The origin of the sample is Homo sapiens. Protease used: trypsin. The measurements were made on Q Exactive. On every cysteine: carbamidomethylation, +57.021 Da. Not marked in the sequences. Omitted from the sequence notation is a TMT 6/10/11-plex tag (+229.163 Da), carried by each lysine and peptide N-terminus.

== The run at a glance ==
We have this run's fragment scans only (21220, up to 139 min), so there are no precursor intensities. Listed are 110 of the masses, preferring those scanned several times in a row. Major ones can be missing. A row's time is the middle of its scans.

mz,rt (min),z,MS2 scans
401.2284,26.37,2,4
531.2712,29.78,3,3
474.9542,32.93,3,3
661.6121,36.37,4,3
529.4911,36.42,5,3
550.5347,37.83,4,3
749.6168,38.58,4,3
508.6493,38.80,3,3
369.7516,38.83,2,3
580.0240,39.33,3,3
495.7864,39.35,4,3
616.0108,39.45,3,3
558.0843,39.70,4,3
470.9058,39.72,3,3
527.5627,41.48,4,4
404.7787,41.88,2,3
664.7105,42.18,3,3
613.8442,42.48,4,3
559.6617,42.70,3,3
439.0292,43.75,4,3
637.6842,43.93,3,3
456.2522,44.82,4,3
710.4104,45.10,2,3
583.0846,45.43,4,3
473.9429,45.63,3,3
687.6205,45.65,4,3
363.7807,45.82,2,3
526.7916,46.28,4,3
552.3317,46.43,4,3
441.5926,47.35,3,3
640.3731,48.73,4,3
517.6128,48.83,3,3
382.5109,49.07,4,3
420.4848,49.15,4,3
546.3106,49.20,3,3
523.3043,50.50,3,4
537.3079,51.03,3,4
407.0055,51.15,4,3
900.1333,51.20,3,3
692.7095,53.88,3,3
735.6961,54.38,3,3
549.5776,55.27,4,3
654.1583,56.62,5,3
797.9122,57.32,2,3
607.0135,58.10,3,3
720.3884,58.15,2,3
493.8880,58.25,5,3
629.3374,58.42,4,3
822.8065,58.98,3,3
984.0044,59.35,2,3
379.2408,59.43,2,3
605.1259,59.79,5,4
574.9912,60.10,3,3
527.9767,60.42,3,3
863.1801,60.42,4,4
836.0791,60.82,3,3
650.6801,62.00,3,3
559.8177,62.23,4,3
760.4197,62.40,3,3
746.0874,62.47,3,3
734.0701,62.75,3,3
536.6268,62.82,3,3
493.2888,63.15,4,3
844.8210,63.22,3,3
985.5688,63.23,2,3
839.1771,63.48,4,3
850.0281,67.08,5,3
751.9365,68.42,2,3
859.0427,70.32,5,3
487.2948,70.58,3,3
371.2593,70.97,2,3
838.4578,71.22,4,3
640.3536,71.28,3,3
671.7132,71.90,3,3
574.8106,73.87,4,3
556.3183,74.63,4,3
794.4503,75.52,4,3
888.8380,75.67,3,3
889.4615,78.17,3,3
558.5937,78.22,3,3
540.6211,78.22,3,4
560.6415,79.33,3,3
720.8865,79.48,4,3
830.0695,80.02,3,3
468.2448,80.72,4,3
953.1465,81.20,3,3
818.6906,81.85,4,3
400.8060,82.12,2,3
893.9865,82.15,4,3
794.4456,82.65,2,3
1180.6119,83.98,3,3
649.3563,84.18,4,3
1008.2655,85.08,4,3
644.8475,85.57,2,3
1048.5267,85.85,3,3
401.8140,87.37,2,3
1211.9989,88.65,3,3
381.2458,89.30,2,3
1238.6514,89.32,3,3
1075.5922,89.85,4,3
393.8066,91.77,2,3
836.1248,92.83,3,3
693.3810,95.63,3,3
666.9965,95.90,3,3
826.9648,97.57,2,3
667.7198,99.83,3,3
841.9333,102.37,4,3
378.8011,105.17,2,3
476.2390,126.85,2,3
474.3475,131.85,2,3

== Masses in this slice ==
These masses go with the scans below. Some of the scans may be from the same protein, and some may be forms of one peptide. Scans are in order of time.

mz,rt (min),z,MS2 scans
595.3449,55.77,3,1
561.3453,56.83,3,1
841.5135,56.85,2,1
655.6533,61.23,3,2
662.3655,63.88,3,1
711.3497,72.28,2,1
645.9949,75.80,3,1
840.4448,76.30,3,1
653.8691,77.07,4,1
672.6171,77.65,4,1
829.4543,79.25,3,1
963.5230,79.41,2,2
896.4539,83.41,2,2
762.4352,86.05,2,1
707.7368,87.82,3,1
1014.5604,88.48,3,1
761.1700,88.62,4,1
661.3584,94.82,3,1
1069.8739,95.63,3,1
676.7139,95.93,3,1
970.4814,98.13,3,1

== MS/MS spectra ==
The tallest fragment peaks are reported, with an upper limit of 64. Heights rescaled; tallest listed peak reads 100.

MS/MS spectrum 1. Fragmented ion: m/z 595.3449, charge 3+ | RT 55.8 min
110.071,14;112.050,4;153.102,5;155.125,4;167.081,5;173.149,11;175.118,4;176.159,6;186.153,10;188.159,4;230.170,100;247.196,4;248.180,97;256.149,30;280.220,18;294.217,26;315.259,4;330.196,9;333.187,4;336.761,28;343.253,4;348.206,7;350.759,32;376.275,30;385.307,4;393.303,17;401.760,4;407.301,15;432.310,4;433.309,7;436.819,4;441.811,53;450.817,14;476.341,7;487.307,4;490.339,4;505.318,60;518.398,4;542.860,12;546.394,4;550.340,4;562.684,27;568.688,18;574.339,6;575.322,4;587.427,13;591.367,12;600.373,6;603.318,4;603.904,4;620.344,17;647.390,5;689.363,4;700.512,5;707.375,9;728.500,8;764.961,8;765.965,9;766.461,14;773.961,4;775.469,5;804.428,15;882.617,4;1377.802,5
ID: KLLSPS[Phospho]N[Deamidated]EK (prob. 90%)
Protein: Ubiquitin carboxyl-terminal hydrolase 10 (USP10, Q14694)
Peak labels: {"376.275": "y1+", "505.318": "y2+", "620.344": "y3+", "587.427": "b1+", "294.217": "b1++", "700.512": "b2+", "350.759": "b2++", "407.301": "b3++", "450.817": "b4++", "487.307": "y2-H2O+", "603.318": "y3-NH3+", "689.363": "y4-H3PO4+", "882.617": "b4-H2O+", "441.811": "b4-H2O++", "490.339": "b5-H2O++", "591.367": "b7-H3PO4++", "562.684": "p-H3PO4+++", "230.170": "tag ion"}

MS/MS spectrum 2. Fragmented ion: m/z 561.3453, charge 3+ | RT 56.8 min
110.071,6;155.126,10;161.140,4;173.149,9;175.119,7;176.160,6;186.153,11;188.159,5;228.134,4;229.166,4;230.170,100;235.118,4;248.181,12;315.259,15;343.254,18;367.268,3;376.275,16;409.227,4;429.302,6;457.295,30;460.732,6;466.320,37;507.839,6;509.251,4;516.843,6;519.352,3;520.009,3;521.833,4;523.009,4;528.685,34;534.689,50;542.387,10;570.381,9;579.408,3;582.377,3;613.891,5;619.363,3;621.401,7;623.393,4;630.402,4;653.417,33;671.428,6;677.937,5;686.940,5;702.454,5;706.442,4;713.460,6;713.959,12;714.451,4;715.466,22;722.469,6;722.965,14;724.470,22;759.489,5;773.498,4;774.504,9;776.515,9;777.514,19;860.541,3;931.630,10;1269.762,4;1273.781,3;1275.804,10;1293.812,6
ID: LNIT[Phospho]PTKK (prob. 99%)
Protein: Transcription elongation factor SPT6 (SUPT6H, Q7KZ85)
Peak labels: {"376.275": "y1+", "367.268": "y2++", "931.630": "y4+", "466.320": "y4++", "343.254": "b1+", "457.295": "b2+", "570.381": "b3+", "507.839": "y5-H3PO4++", "621.401": "y7-H3PO4++", "653.417": "b4-H3PO4+", "315.259": "a1+", "429.302": "a2+", "542.387": "a3+", "528.685": "p-H3PO4+++", "230.170": "tag ion"}

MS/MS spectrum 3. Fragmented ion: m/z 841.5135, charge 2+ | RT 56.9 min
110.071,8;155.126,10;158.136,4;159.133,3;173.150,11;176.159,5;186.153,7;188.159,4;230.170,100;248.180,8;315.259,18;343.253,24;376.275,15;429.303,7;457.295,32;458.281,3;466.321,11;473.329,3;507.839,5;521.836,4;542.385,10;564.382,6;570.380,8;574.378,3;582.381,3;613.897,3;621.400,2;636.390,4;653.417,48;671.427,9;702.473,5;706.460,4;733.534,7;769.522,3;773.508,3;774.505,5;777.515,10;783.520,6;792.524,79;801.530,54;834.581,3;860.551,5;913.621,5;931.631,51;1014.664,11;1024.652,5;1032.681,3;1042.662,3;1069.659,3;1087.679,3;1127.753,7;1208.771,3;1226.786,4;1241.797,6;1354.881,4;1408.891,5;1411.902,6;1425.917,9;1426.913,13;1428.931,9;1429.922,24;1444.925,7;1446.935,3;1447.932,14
Same neutral mass as scan 2, at another charge and at about the same time. Recurring here: that scan's b1+, b2+, b3+, y1+, y4+ and y4++.
ID: LNIT[Phospho]PTKK (prob. 99%)
Protein: Transcription elongation factor SPT6 (SUPT6H, Q7KZ85)
Peak labels: {"376.275": "y1+", "733.534": "y2+", "834.581": "y3+", "931.631": "y4+", "466.321": "y4++", "343.253": "b1+", "457.295": "b2+", "570.380": "b3+", "913.621": "y4-H2O+", "1014.664": "y5-H3PO4+", "507.839": "y5-H3PO4++", "1127.753": "y6-H3PO4+", "564.382": "y6-H3PO4++", "1241.797": "y7-H3PO4+", "621.400": "y7-H3PO4++", "653.417": "b4-H3PO4+", "1208.771": "b7-H3PO4+", "315.259": "a1+", "429.303": "a2+", "542.385": "a3+", "792.524": "p-H3PO4++", "230.170": "tag ion"}

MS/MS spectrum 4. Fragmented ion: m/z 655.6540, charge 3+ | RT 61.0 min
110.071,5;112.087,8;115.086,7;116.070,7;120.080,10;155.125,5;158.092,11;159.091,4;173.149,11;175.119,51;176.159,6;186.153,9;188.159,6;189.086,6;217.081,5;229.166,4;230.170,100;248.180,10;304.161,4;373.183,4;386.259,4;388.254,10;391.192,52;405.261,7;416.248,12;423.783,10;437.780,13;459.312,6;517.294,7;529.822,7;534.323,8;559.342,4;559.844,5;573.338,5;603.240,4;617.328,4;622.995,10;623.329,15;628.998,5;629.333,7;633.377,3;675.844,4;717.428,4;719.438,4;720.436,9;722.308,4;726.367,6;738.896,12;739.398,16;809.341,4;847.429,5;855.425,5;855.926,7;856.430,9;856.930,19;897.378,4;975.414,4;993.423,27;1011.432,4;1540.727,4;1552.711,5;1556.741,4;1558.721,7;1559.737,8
ID: WTKPSSFS[Phospho]DSER (prob. 95%)
Protein: LEM domain-containing protein 2 (LEMD2, Q8NC56)
Peak labels: {"175.119": "y1+", "304.161": "y2+", "391.192": "y3+", "416.248": "b1+", "517.294": "b2+", "437.780": "b3++", "529.822": "b5++", "573.338": "b6++", "158.092": "y1-NH3+", "373.183": "y3-H2O+", "722.308": "y6-H3PO4+", "809.341": "y7-H3PO4+", "993.423": "y9-H3PO4+", "675.844": "y10-H3PO4++", "726.367": "y11-H3PO4++", "1556.741": "b9-H2O+", "738.896": "b9-H3PO4++", "388.254": "a1+", "622.995": "p-H3PO4+++", "189.086": "int. SE-CO", "217.081": "int. SE", "459.312": "int. TK", "112.087": "Imm-R-NH3", "120.080": "Imm-F", "159.091": "Imm-W", "230.170": "tag ion", "623.329": "p-H3PO4+++ 13C", "739.398": "b9-H3PO4++ 13C"}

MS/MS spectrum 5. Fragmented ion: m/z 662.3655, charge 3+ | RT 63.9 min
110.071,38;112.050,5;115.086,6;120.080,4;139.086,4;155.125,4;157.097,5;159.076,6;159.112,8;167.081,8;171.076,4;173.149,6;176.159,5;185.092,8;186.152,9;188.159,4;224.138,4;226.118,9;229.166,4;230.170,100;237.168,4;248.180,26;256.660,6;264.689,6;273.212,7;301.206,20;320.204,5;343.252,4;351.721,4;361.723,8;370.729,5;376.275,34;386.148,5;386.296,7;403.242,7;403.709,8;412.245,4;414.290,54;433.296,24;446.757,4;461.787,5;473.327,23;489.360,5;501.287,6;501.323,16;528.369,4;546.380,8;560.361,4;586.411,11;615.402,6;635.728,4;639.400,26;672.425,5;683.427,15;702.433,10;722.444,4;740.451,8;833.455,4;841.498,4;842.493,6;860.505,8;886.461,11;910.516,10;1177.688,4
ID: ALPQTTSVSASS[Phospho]LKG (prob. 75%); ALPQTTSVSAS[Phospho]SLKG (prob. 20%); ALPQTTSVS[Phospho]ASSLKG (prob. 5%)
These differ only in where the modification sits.
Protein: Isoform 2 of Cystinosin (CTNS, O60931-2)
Peak labels, assuming the first: {"433.296": "y2+", "546.380": "y3+", "301.206": "b1+", "414.290": "b2+", "639.400": "b4+", "740.451": "b5+", "841.498": "b6+", "528.369": "y3-H2O+", "615.402": "y4-H3PO4+", "702.433": "y5-H3PO4+", "351.721": "y5-H3PO4++", "860.505": "y7-H3PO4+", "722.444": "b5-H2O+", "910.516": "b7-H2O+", "273.212": "a1+", "386.296": "a2+", "230.170": "tag ion"}

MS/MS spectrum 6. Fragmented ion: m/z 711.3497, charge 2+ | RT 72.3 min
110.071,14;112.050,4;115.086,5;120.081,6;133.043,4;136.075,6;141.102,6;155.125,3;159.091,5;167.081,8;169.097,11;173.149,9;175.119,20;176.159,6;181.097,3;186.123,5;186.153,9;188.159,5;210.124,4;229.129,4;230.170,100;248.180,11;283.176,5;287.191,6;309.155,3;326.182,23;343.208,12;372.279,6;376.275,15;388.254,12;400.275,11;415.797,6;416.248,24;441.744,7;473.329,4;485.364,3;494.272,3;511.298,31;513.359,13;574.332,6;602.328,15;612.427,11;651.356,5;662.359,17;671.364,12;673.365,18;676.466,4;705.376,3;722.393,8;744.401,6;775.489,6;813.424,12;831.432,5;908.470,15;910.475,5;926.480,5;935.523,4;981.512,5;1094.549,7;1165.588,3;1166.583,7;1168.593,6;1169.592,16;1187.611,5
ID: WWAAS[Phospho]PAPAR (prob. 99%)
Protein: LEM domain-containing protein 2 (LEMD2, Q8NC56)
Peak labels: {"175.119": "y1+", "343.208": "y3+", "511.298": "y5+", "416.248": "b1+", "602.328": "b2+", "673.365": "b3+", "744.401": "b4+", "229.129": "y2-NH3+", "326.182": "y3-NH3+", "494.272": "y5-NH3+", "651.356": "y7-H3PO4+", "722.393": "y8-H3PO4+", "908.470": "y9-H3PO4+", "813.424": "b5-H3PO4+", "910.475": "b6-H3PO4+", "981.512": "b7-H3PO4+", "388.254": "a1+", "574.332": "a2+", "662.359": "p-H3PO4++", "159.091": "Imm-W", "230.170": "tag ion"}

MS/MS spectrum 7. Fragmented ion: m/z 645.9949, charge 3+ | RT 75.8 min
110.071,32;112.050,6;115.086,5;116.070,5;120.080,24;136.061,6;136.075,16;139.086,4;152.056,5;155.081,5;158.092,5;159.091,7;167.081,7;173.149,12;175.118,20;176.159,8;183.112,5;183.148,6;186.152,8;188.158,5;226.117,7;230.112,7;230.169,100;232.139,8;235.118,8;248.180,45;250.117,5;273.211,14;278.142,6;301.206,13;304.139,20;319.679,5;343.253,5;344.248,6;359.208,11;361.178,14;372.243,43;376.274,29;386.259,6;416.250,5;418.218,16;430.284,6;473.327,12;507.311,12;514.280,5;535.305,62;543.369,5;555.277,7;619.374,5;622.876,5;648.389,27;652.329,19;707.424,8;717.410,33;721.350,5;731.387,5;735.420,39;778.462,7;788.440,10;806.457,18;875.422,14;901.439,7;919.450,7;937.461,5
ID: AAYISALPTS[Phospho]PHWGR (prob. 98%)
Protein: Ubiquitin carboxyl-terminal hydrolase 35 (USP35, Q9P2H5)
Peak labels: {"175.118": "y1+", "232.139": "y2+", "418.218": "y3+", "555.277": "y4+", "278.142": "y4++", "652.329": "y5+", "301.206": "b1+", "372.243": "b2+", "535.305": "b3+", "648.389": "b4+", "735.420": "b5+", "806.457": "b6+", "158.092": "y1-NH3+", "721.350": "y6-H3PO4+", "361.178": "y6-H3PO4++", "919.450": "y8-H3PO4+", "717.410": "b5-H2O+", "788.440": "b6-H2O+", "273.211": "a1+", "344.248": "a2+", "507.311": "a3+", "707.424": "a5+", "778.462": "a6+", "235.118": "int. PH", "110.071": "Imm-H", "136.075": "Imm-Y", "159.091": "Imm-W", "230.169": "tag ion"}

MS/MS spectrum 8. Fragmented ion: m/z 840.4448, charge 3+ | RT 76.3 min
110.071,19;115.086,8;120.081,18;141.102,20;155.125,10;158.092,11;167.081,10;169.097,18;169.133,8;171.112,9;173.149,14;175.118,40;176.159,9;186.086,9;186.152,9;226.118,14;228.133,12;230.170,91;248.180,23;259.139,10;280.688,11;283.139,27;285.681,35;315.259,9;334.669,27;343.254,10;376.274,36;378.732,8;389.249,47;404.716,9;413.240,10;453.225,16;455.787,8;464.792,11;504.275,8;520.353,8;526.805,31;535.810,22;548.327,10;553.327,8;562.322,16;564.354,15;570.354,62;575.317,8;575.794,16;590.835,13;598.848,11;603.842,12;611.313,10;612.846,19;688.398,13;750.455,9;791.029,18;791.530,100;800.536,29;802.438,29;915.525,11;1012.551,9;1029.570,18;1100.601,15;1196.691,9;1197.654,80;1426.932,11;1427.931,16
ID: TRT[Phospho]PASINATPANINLADLTR (prob. 85%); T[Phospho]RTPASINATPANINLADLTR (prob. 10%)
These differ only in where the modification sits.
Protein: Transcription elongation factor SPT6 (SUPT6H, Q7KZ85)
Peak labels, assuming the first: {"175.118": "y1+", "389.249": "y3+", "504.275": "y4+", "575.317": "y5+", "688.398": "y6+", "802.438": "y7+", "915.525": "y8+", "1029.570": "y9+", "1100.601": "y10+", "1197.654": "y11+", "334.669": "b3++", "575.794": "b8++", "611.313": "b9++", "158.092": "y1-NH3+", "259.139": "y2-NH3+", "1012.551": "y9-NH3+", "570.354": "b3-H3PO4+", "285.681": "b3-H3PO4++", "413.240": "b6-H3PO4++", "453.225": "b6-H2O++", "526.805": "b8-H3PO4++", "562.322": "b9-H3PO4++", "612.846": "b10-H3PO4++", "141.102": "int. PA-CO", "169.097": "int. PA", "186.086": "int. NA", "228.133": "int. IN", "283.139": "int. PAN", "230.170": "tag ion"}

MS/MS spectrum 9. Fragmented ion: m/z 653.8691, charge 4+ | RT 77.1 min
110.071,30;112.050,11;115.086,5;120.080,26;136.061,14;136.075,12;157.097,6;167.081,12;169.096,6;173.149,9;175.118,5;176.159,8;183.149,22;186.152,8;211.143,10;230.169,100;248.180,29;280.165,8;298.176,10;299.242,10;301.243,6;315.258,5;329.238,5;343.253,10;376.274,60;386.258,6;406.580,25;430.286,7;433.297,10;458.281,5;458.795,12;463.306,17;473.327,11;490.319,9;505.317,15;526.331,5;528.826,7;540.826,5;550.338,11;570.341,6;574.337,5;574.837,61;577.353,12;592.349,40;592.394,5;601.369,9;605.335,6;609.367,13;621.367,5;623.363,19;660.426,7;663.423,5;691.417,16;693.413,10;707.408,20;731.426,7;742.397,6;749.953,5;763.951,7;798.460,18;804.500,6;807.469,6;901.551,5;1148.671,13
ID: VETKYS[Phospho]PPAISPLVSEK (prob. 98%)
Protein: Ubiquitin carboxyl-terminal hydrolase 10 (USP10, Q14694)
Peak labels: {"376.274": "y1+", "505.317": "y2+", "592.349": "y3+", "691.417": "y4+", "804.500": "y5+", "901.551": "y6+", "329.238": "b1+", "458.281": "b2+", "458.795": "b4++", "574.337": "y3-H2O+", "1148.671": "b6-H3PO4+", "574.837": "b6-H3PO4++", "623.363": "b7-H3PO4++", "707.408": "b9-H3PO4++", "763.951": "b10-H3PO4++", "807.469": "b11-H3PO4++", "301.243": "a1+", "430.286": "a2+", "280.165": "int. ISP-H2O", "298.176": "int. ISP", "136.075": "Imm-Y", "230.169": "tag ion"}

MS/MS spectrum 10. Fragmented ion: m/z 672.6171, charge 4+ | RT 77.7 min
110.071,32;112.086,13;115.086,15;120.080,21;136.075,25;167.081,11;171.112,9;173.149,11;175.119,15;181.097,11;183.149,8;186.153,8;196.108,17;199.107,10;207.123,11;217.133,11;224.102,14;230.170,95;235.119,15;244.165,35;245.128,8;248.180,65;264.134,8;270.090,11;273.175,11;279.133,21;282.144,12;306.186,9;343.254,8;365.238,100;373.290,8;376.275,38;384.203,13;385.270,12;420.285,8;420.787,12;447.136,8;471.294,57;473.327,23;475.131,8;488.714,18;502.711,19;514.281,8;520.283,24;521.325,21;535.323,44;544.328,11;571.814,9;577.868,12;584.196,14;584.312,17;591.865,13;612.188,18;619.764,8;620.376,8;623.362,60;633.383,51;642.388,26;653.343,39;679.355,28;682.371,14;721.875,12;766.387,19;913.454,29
ID: not identified

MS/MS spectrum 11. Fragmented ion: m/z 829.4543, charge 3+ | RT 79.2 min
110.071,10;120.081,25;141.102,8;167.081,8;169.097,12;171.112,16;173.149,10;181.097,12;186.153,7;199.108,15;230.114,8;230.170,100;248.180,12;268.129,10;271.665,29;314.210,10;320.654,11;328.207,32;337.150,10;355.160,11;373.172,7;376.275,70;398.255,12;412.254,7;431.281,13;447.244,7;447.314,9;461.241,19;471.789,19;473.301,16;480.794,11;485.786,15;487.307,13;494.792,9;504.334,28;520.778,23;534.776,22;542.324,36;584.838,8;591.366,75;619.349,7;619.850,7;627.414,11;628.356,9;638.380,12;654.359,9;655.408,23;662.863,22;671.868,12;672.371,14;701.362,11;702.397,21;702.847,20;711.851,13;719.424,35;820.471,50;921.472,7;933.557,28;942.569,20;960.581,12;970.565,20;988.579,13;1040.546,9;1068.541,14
ID: SRS[Phospho]LPAFPTSSLLTQSQK (prob. 95%)
Protein: Lysosomal-trafficking regulator (LYST, Q99698)
Peak labels: {"376.275": "y1+", "504.334": "y2+", "591.366": "y3+", "719.424": "y4+", "820.471": "y5+", "933.557": "y6+", "473.301": "b2+", "320.654": "b3++", "921.472": "b6+", "461.241": "b6++", "1068.541": "b7+", "534.776": "b7++", "487.307": "y2-NH3+", "702.397": "y4-NH3+", "542.324": "b3-H3PO4+", "271.665": "b3-H3PO4++", "655.408": "b4-H3PO4+", "328.207": "b4-H3PO4++", "412.254": "b6-H3PO4++", "970.565": "b7-H3PO4+", "485.786": "b7-H3PO4++", "584.838": "b9-H3PO4++", "628.356": "b10-H3PO4++", "671.868": "b11-H3PO4++", "711.851": "b11-H2O++", "1040.546": "a7+", "141.102": "int. PA-CO", "169.097": "int. PA", "171.112": "int. PT-CO", "181.097": "int. PT-H2O", "199.108": "int. PT", "230.114": "int. TQ", "373.172": "int. PTSS", "120.081": "Imm-F", "230.170": "tag ion", "672.371": "b11-H3PO4++ 13C"}

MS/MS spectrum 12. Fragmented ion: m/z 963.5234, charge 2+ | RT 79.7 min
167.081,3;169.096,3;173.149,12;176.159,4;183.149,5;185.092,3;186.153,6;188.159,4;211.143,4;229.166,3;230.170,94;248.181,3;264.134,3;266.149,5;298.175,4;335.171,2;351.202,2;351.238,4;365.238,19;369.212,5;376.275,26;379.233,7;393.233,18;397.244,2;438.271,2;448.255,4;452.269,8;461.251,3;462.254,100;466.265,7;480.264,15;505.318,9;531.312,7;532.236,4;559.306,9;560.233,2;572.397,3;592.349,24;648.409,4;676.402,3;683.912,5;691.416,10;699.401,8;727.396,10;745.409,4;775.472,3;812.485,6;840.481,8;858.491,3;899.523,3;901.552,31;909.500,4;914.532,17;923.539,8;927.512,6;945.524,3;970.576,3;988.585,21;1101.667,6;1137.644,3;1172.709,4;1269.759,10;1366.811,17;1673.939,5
Against scan 9, the neutral mass is about 686.42 Da lighter. Recurring here: scan 9's y1+, y2+, y3+, y4+ and y6+.
ID: YS[Phospho]PPAISPLVSEK (prob. 99%)
Protein: Ubiquitin carboxyl-terminal hydrolase 10 (USP10, Q14694)
Peak labels: {"376.275": "y1+", "505.318": "y2+", "592.349": "y3+", "691.416": "y4+", "901.552": "y6+", "988.585": "y7+", "1101.667": "y8+", "1172.709": "y9+", "1269.759": "y10+", "1366.811": "y11+", "683.912": "y11++", "393.233": "b1+", "560.233": "b2+", "970.576": "y7-H2O+", "462.254": "b2-H3PO4+", "559.306": "b3-H3PO4+", "727.396": "b5-H3PO4+", "840.481": "b6-H3PO4+", "927.512": "b7-H3PO4+", "1137.644": "b9-H3PO4+", "365.238": "a1+", "532.236": "a2+", "914.532": "p-H3PO4++", "167.081": "int. SP-H2O", "169.096": "int. PA", "183.149": "int. PL-CO", "185.092": "int. SP", "211.143": "int. PL", "266.149": "int. PPA", "298.175": "int. ISP", "369.212": "int. PAIS", "379.233": "int. PPAI", "397.244": "int. SPLV", "466.265": "int. PPAIS", "230.170": "tag ion"}

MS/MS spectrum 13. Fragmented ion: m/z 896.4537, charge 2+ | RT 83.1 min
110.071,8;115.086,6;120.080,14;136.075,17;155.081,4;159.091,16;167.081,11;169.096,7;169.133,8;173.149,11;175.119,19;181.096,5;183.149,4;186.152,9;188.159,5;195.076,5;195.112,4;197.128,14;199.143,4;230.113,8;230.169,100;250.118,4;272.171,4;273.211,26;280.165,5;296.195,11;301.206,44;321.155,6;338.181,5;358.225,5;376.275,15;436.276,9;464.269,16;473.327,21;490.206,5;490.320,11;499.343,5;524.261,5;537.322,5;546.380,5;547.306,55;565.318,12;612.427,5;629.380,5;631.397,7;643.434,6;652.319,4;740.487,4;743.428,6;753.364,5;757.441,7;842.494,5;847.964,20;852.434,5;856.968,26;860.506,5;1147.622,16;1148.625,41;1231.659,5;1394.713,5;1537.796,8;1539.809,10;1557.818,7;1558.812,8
ID: AYT[Phospho]PVVVTQWYR (prob. 99%)
Protein: Cyclin-dependent kinase 11A (CDK11A, Q9UQ88)
Peak labels: {"175.119": "y1+", "338.181": "y2+", "524.261": "y3+", "652.319": "y4+", "753.364": "y5+", "852.434": "y6+", "1147.622": "y9+", "301.206": "b1+", "464.269": "b2+", "321.155": "y2-NH3+", "547.306": "b3-H3PO4+", "743.428": "b5-H3PO4+", "842.494": "b6-H3PO4+", "273.211": "a1+", "436.276": "a2+", "296.195": "int. PVV", "136.075": "Imm-Y", "159.091": "Imm-W", "230.169": "tag ion"}

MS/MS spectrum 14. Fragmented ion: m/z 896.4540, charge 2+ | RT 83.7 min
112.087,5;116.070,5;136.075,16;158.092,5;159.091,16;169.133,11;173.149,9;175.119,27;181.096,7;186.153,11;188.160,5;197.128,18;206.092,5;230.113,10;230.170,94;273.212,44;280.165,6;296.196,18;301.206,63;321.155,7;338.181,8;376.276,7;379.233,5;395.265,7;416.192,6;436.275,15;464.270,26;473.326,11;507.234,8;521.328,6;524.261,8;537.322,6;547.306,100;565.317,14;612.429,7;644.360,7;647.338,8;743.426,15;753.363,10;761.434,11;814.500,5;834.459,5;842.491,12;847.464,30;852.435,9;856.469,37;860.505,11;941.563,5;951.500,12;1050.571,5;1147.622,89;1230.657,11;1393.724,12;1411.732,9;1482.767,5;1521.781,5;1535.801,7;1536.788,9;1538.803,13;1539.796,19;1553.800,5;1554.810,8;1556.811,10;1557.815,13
The same precursor as scan 13. Recurring here: that scan's b1+, b2+, y1+, y2+, y3+, y5+, y6+ and y9+.
ID: AYT[Phospho]PVVVTQWYR (prob. 99%)
Protein: Cyclin-dependent kinase 11A (CDK11A, Q9UQ88)
Peak labels: {"175.119": "y1+", "338.181": "y2+", "524.261": "y3+", "753.363": "y5+", "852.435": "y6+", "951.500": "y7+", "1050.571": "y8+", "1147.622": "y9+", "301.206": "b1+", "464.270": "b2+", "158.092": "y1-NH3+", "321.155": "y2-NH3+", "507.234": "y3-NH3+", "1230.657": "y10-H3PO4+", "1393.724": "y11-H3PO4+", "547.306": "b3-H3PO4+", "644.360": "b4-H3PO4+", "743.426": "b5-H3PO4+", "842.491": "b6-H3PO4+", "941.563": "b7-H3PO4+", "273.212": "a1+", "436.275": "a2+", "847.464": "p-H3PO4++", "169.133": "int. PV-CO", "197.128": "int. PV", "230.113": "int. TQ", "296.196": "int. PVV", "395.265": "int. PVVV", "416.192": "int. TQW", "112.087": "Imm-R-NH3", "136.075": "Imm-Y", "159.091": "Imm-W", "230.170": "tag ion"}

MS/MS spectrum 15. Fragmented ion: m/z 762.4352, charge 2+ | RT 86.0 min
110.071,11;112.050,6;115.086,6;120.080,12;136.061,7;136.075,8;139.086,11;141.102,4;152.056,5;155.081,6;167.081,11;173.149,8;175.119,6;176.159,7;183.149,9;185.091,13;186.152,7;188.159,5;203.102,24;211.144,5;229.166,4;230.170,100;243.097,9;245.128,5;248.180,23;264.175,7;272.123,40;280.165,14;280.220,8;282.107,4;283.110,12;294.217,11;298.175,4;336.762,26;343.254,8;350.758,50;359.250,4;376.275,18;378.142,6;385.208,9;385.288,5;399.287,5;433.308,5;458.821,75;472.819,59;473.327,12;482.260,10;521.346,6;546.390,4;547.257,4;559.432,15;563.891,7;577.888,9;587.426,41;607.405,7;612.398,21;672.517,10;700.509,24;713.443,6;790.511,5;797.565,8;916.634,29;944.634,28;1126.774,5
ID: KLPFPLS[Phospho]PS (prob. 99%)
Protein: Centriolar and ciliogenesis-associated protein HYLS1 (HYLS1, Q96M11)
Peak labels: {"203.102": "y2+", "587.426": "b1+", "700.509": "b2+", "797.565": "b3+", "944.634": "b4+", "472.819": "b4++", "521.346": "b5++", "577.888": "b6++", "185.091": "y2-H2O+", "272.123": "y3-H3PO4+", "385.208": "y4-H3PO4+", "482.260": "y5-H3PO4+", "612.398": "b7-H3PO4++", "559.432": "a1+", "672.517": "a2+", "916.634": "a4+", "713.443": "p-H3PO4++", "378.142": "int. PLS[Phospho]", "120.080": "Imm-F", "230.170": "tag ion"}

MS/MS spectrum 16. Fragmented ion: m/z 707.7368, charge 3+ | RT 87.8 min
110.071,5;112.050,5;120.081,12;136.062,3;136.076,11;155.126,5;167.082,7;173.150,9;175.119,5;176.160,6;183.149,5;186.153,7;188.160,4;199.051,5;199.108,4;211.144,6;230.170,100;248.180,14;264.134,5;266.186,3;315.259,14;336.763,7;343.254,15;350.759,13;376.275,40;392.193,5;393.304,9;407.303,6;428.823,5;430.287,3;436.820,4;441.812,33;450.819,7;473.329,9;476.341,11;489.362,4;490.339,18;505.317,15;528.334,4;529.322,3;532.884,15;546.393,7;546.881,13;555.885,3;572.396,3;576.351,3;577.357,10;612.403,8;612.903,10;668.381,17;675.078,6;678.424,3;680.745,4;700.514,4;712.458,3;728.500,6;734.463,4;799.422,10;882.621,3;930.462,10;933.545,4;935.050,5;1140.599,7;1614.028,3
ID: IKLS[Phospho]PLMMYEK via the M+1 peak (prob. 99%)
Protein: Sentrin-specific protease 5 (SENP5, Q96HI0)
Peak labels: {"376.275": "y1+", "505.317": "y2+", "668.381": "y3+", "799.422": "y4+", "930.462": "y5+", "1140.599": "y7+", "343.254": "b1+", "700.514": "b2+", "350.759": "b2++", "407.303": "b3++", "882.621": "b4-H3PO4+", "441.812": "b4-H3PO4++", "490.339": "b5-H3PO4++", "546.881": "b6-H3PO4++", "612.403": "b7-H3PO4++", "315.259": "a1+", "136.076": "Imm-Y", "230.170": "tag ion", "612.903": "b7-H3PO4++ 13C"}

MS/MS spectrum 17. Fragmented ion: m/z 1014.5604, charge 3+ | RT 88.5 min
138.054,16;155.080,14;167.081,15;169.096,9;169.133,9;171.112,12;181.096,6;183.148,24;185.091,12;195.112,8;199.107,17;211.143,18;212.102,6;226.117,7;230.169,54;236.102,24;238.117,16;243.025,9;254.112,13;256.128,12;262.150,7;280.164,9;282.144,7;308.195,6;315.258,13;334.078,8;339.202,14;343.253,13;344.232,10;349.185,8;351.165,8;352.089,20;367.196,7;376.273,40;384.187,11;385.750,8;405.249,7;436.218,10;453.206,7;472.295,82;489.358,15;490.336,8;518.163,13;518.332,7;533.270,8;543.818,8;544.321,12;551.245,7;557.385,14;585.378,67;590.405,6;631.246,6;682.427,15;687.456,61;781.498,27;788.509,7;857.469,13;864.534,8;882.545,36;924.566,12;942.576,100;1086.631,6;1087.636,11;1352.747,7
ID: IEIPVTPTGQSVPSS[Phospho]PSIPGTPTLK (prob. 55%); IEIPVTPTGQSVPSSPS[Phospho]IPGTPTLK (prob. 20%); IEIPVTPTGQSVPS[Phospho]SPSIPGTPTLK (prob. 15%)
These differ only in where the modification sits.
Protein: mRNA (2'-O-methyladenosine-N(6)-)-methyltransferase (PCIF1, Q9H4Z3)
Peak labels, assuming the first: {"376.273": "y1+", "489.358": "y2+", "590.405": "y3+", "687.456": "y4+", "344.232": "y4++", "788.509": "y5+", "942.576": "y7+", "343.253": "b1+", "472.295": "b2+", "585.378": "b3+", "682.427": "b4+", "781.498": "b5+", "882.545": "b6+", "1352.747": "b11+", "385.750": "y5-H2O++", "924.566": "y7-H2O+", "864.534": "b6-H2O+", "315.258": "a1+", "557.385": "a3+", "155.080": "int. PG", "167.081": "int. PS-H2O", "171.112": "int. TP-CO", "181.096": "int. TP-H2O", "183.148": "int. IP-CO", "185.091": "int. PS", "199.107": "int. TP", "211.143": "int. IP", "238.117": "int. PTG-H2O", "256.128": "int. PTG", "334.078": "int. PSS[Phospho]-H2O", "352.089": "int. PSS[Phospho]", "384.187": "int. PTGQ", "230.169": "tag ion"}

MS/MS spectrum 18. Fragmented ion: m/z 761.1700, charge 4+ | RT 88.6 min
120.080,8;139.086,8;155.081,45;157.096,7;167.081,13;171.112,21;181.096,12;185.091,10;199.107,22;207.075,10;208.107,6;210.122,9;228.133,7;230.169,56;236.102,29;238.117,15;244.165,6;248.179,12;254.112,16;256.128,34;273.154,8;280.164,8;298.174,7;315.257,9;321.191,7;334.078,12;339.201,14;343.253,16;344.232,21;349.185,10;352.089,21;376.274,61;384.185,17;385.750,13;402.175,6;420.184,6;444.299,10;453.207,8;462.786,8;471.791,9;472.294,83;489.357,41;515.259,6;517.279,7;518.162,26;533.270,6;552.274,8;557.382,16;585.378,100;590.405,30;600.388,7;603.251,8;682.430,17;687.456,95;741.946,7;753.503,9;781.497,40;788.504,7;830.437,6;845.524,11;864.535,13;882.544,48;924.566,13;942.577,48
ID: IEIPVTPTGQSVPSS[Phospho]PSIPGTPTLK (prob. 40%); IEIPVTPT[Phospho]GQSVPSSPSIPGTPTLK (prob. 15%); IEIPVTPTGQS[Phospho]VPSSPSIPGTPTLK (prob. 15%); IEIPVTPTGQSVPSSPS[Phospho]IPGTPTLK (prob. 10%)
These differ only in where the modification sits.
Protein: mRNA (2'-O-methyladenosine-N(6)-)-methyltransferase (PCIF1, Q9H4Z3)
Peak labels, assuming the first: {"376.274": "y1+", "489.357": "y2+", "590.405": "y3+", "687.456": "y4+", "344.232": "y4++", "788.504": "y5+", "845.524": "y6+", "942.577": "y7+", "471.791": "y7++", "343.253": "b1+", "472.294": "b2+", "585.378": "b3+", "682.430": "b4+", "781.497": "b5+", "882.544": "b6+", "385.750": "y5-H2O++", "924.566": "y7-H2O+", "462.786": "y7-H2O++", "864.535": "b6-H2O+", "315.257": "a1+", "444.299": "a2+", "557.382": "a3+", "753.503": "a5+", "155.081": "int. PG", "157.096": "int. PS-CO", "167.081": "int. PS-H2O", "171.112": "int. TP-CO", "181.096": "int. TP-H2O", "185.091": "int. PS", "199.107": "int. TP", "238.117": "int. PTG-H2O", "256.128": "int. PTG", "280.164": "int. PVT-H2O", "298.174": "int. PVT", "334.078": "int. PSS[Phospho]-H2O", "352.089": "int. PSS[Phospho]", "384.185": "int. PTGQ", "230.169": "tag ion"}

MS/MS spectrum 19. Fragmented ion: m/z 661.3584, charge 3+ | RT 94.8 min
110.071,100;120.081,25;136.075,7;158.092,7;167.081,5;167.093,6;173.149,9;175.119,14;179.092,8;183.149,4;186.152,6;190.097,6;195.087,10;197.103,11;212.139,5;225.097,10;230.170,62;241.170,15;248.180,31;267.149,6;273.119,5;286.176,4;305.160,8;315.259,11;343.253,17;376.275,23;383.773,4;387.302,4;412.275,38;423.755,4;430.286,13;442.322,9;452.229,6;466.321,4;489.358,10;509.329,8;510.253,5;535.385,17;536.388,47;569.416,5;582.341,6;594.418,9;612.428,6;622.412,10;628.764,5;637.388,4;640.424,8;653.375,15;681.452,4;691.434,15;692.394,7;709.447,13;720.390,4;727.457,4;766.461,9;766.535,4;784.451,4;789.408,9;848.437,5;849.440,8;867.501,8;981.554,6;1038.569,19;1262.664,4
ID: LS[Phospho]PISHGNTIALFFR (prob. 90%)
Protein: Ribosome quality control complex subunit TCF25 (TCF25, Q9BQ70)
Peak labels: {"175.119": "y1+", "582.341": "y4+", "653.375": "y5+", "766.461": "y6+", "867.501": "y7+", "981.554": "y8+", "1038.569": "y9+", "1262.664": "y11+", "343.253": "b1+", "510.253": "b2+", "720.390": "b4+", "158.092": "y1-NH3+", "305.160": "y2-NH3+", "452.229": "y3-NH3+", "412.275": "b2-H3PO4+", "509.329": "b3-H3PO4+", "622.412": "b4-H3PO4+", "709.447": "b5-H3PO4+", "789.408": "b5-H2O+", "423.755": "b6-H3PO4++", "315.259": "a1+", "692.394": "a4+", "167.093": "int. HG-CO", "195.087": "int. HG", "197.103": "int. SH-CO", "225.097": "int. SH", "273.119": "int. GNT", "286.176": "int. TIA", "110.071": "Imm-H", "120.081": "Imm-F", "230.170": "tag ion"}

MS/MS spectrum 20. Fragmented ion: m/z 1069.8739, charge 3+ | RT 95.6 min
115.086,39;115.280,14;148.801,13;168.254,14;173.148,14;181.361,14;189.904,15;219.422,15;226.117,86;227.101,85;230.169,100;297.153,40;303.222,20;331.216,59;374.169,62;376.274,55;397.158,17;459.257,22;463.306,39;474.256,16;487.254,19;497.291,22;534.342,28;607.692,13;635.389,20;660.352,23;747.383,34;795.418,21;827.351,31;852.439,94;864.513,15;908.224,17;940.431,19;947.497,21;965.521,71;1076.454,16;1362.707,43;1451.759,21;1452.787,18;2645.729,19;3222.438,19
ID: TPS[Phospho]YSISSTLNPQAPEFILGCTASK (prob. 95%)
Protein: Ubiquitin carboxyl-terminal hydrolase 10 (USP10, Q14694)
Peak labels: {"376.274": "y1+", "463.306": "y2+", "534.342": "y3+", "635.389": "y4+", "795.418": "y5+", "852.439": "y6+", "965.521": "y7+", "1451.759": "y11+", "331.216": "b1+", "474.256": "y7-H2O++", "497.291": "b3-H3PO4+", "660.352": "b4-H3PO4+", "747.383": "b5-H3PO4+", "827.351": "b5-H2O+", "940.431": "b6-H2O+", "947.497": "b7-H3PO4+", "1362.707": "b11-H3PO4+", "303.222": "a1+", "226.117": "int. PQ", "227.101": "int. PE", "297.153": "int. PQA", "374.169": "int. PEF", "487.254": "int. PEFI", "230.169": "tag ion"}

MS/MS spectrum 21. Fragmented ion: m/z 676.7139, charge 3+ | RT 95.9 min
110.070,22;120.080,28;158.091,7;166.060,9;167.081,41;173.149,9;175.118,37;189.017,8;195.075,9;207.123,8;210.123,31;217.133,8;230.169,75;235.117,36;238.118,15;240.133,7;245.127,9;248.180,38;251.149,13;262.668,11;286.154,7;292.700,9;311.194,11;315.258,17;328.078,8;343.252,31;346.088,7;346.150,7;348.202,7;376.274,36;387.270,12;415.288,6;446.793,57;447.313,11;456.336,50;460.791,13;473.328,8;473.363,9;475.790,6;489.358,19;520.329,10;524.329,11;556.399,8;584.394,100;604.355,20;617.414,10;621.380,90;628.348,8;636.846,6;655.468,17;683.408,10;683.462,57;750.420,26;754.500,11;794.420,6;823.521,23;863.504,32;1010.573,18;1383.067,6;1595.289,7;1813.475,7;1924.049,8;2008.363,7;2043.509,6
ID: LLQVAS[Phospho]PFLEPHLVR (prob. 99%)
Protein: Nuclear pore complex protein Nup155 (NUP155, O75694)
Peak labels: {"175.118": "y1+", "387.270": "y3+", "524.329": "y4+", "262.668": "y4++", "621.380": "y5+", "311.194": "y5++", "750.420": "y6+", "863.504": "y7+", "1010.573": "y8+", "343.252": "b1+", "456.336": "b2+", "584.394": "b3+", "683.462": "b4+", "754.500": "b5+", "158.091": "y1-NH3+", "604.355": "y5-NH3+", "823.521": "b6-H3PO4+", "315.258": "a1+", "556.399": "a3+", "655.468": "a4+", "207.123": "int. PH-CO", "217.133": "int. PF-CO", "235.117": "int. PH", "245.127": "int. PF", "251.149": "int. HL", "348.202": "int. PHL", "110.070": "Imm-H", "120.080": "Imm-F", "230.169": "tag ion"}

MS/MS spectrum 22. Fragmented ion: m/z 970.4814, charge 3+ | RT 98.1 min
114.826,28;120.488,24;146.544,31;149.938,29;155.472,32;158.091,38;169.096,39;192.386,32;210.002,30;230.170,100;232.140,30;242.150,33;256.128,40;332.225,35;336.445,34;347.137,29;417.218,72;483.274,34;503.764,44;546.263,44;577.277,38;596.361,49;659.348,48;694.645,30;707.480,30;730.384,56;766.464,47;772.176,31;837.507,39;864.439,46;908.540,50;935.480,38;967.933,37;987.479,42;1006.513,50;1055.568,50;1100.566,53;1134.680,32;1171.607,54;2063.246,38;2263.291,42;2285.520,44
ID: PSS[Phospho]LLGAAM[Oxidation]PASTSAAALQEALENAGR (prob. 60%); PS[Phospho]SLLGAAM[Oxidation]PASTSAAALQEALENAGR (prob. 35%)
These differ only in where the modification sits.
Protein: Nuclear pore complex protein Nup155 (NUP155, O75694)
Peak labels, assuming the first: {"232.140": "y2+", "417.218": "y4+", "546.263": "y5+", "659.348": "y6+", "730.384": "y7+", "987.479": "y9+", "1100.566": "y10+", "1171.607": "y11+", "864.439": "b6+", "935.480": "b7+", "1006.513": "b8+", "158.091": "y1-NH3+", "483.274": "b3-H3PO4+", "596.361": "b4-H3PO4+", "766.464": "b6-H3PO4+", "837.507": "b7-H3PO4+", "908.540": "b8-H3PO4+", "1055.568": "b9-H3PO4+", "169.096": "int. PA", "242.150": "int. LQ", "256.128": "int. PAS", "347.137": "int. GAAM[Oxidation]", "230.170": "tag ion"}

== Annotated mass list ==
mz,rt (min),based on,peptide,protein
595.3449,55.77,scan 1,KLLSPS[Phospho]N[Deamidated]EK,USP10
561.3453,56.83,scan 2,LNIT[Phospho]PTKK,SUPT6H
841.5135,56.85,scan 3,LNIT[Phospho]PTKK,SUPT6H
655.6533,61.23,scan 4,WTKPSSFS[Phospho]DSER,LEMD2
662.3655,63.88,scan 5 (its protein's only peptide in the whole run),ALPQTTSVSASS[Phospho]LKG (site uncertain),CTNS (rests on one peptide)
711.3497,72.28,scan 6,WWAAS[Phospho]PAPAR,LEMD2
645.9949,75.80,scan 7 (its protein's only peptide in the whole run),AAYISALPTS[Phospho]PHWGR,USP35 (rests on one peptide)
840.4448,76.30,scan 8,TRT[Phospho]PASINATPANINLADLTR (site uncertain),SUPT6H
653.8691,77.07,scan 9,VETKYS[Phospho]PPAISPLVSEK,USP10
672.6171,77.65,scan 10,unlabelled,-
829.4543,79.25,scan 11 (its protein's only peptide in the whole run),SRS[Phospho]LPAFPTSSLLTQSQK,LYST (rests on one peptide)
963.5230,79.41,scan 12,YS[Phospho]PPAISPLVSEK,USP10
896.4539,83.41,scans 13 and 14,AYT[Phospho]PVVVTQWYR,CDK11A
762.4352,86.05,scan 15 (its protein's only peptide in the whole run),KLPFPLS[Phospho]PS,HYLS1 (rests on one peptide)
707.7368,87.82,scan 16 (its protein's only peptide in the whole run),IKLS[Phospho]PLMMYEK via the M+1 peak,SENP5 (rests on one peptide)
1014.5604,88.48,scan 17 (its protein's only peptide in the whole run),IEIPVTPTGQSVPSS[Phospho]PSIPGTPTLK (site uncertain),PCIF1 (rests on one peptide)
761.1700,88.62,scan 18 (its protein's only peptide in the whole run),IEIPVTPTGQSVPSS[Phospho]PSIPGTPTLK (site uncertain),PCIF1 (rests on one peptide)
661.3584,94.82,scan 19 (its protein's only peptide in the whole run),LS[Phospho]PISHGNTIALFFR,TCF25 (rests on one peptide)
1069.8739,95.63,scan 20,TPS[Phospho]YSISSTLNPQAPEFILGCTASK,USP10
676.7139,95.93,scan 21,LLQVAS[Phospho]PFLEPHLVR,NUP155
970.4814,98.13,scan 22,PSS[Phospho]LLGAAM[Oxidation]PASTSAAALQEALENAGR (site uncertain),NUP155

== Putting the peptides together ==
- Scans 1, 9, 12 and 20: 4 peptides of Ubiquitin carboxyl-terminal hydrolase 10 (USP10, Q14694). These scans cover residues 74-98, 360-376 and 544-552 of its 798 residues.
- Scans 2, 3 and 8: 2 peptides of Transcription elongation factor SPT6 (SUPT6H, Q7KZ85). These scans cover residues 616-623 and 1530-1550 of its 1726 residues.
- Scans 4 and 6: 2 peptides of LEM domain-containing protein 2 (LEMD2, Q8NC56). These scans cover residues 162-171 and 492-503 of its 503 residues.
- Scans 21 and 22: 2 peptides of Nuclear pore complex protein Nup155 (NUP155, O75694). These scans cover residues 2-28 and 1052-1066 of its 1391 residues.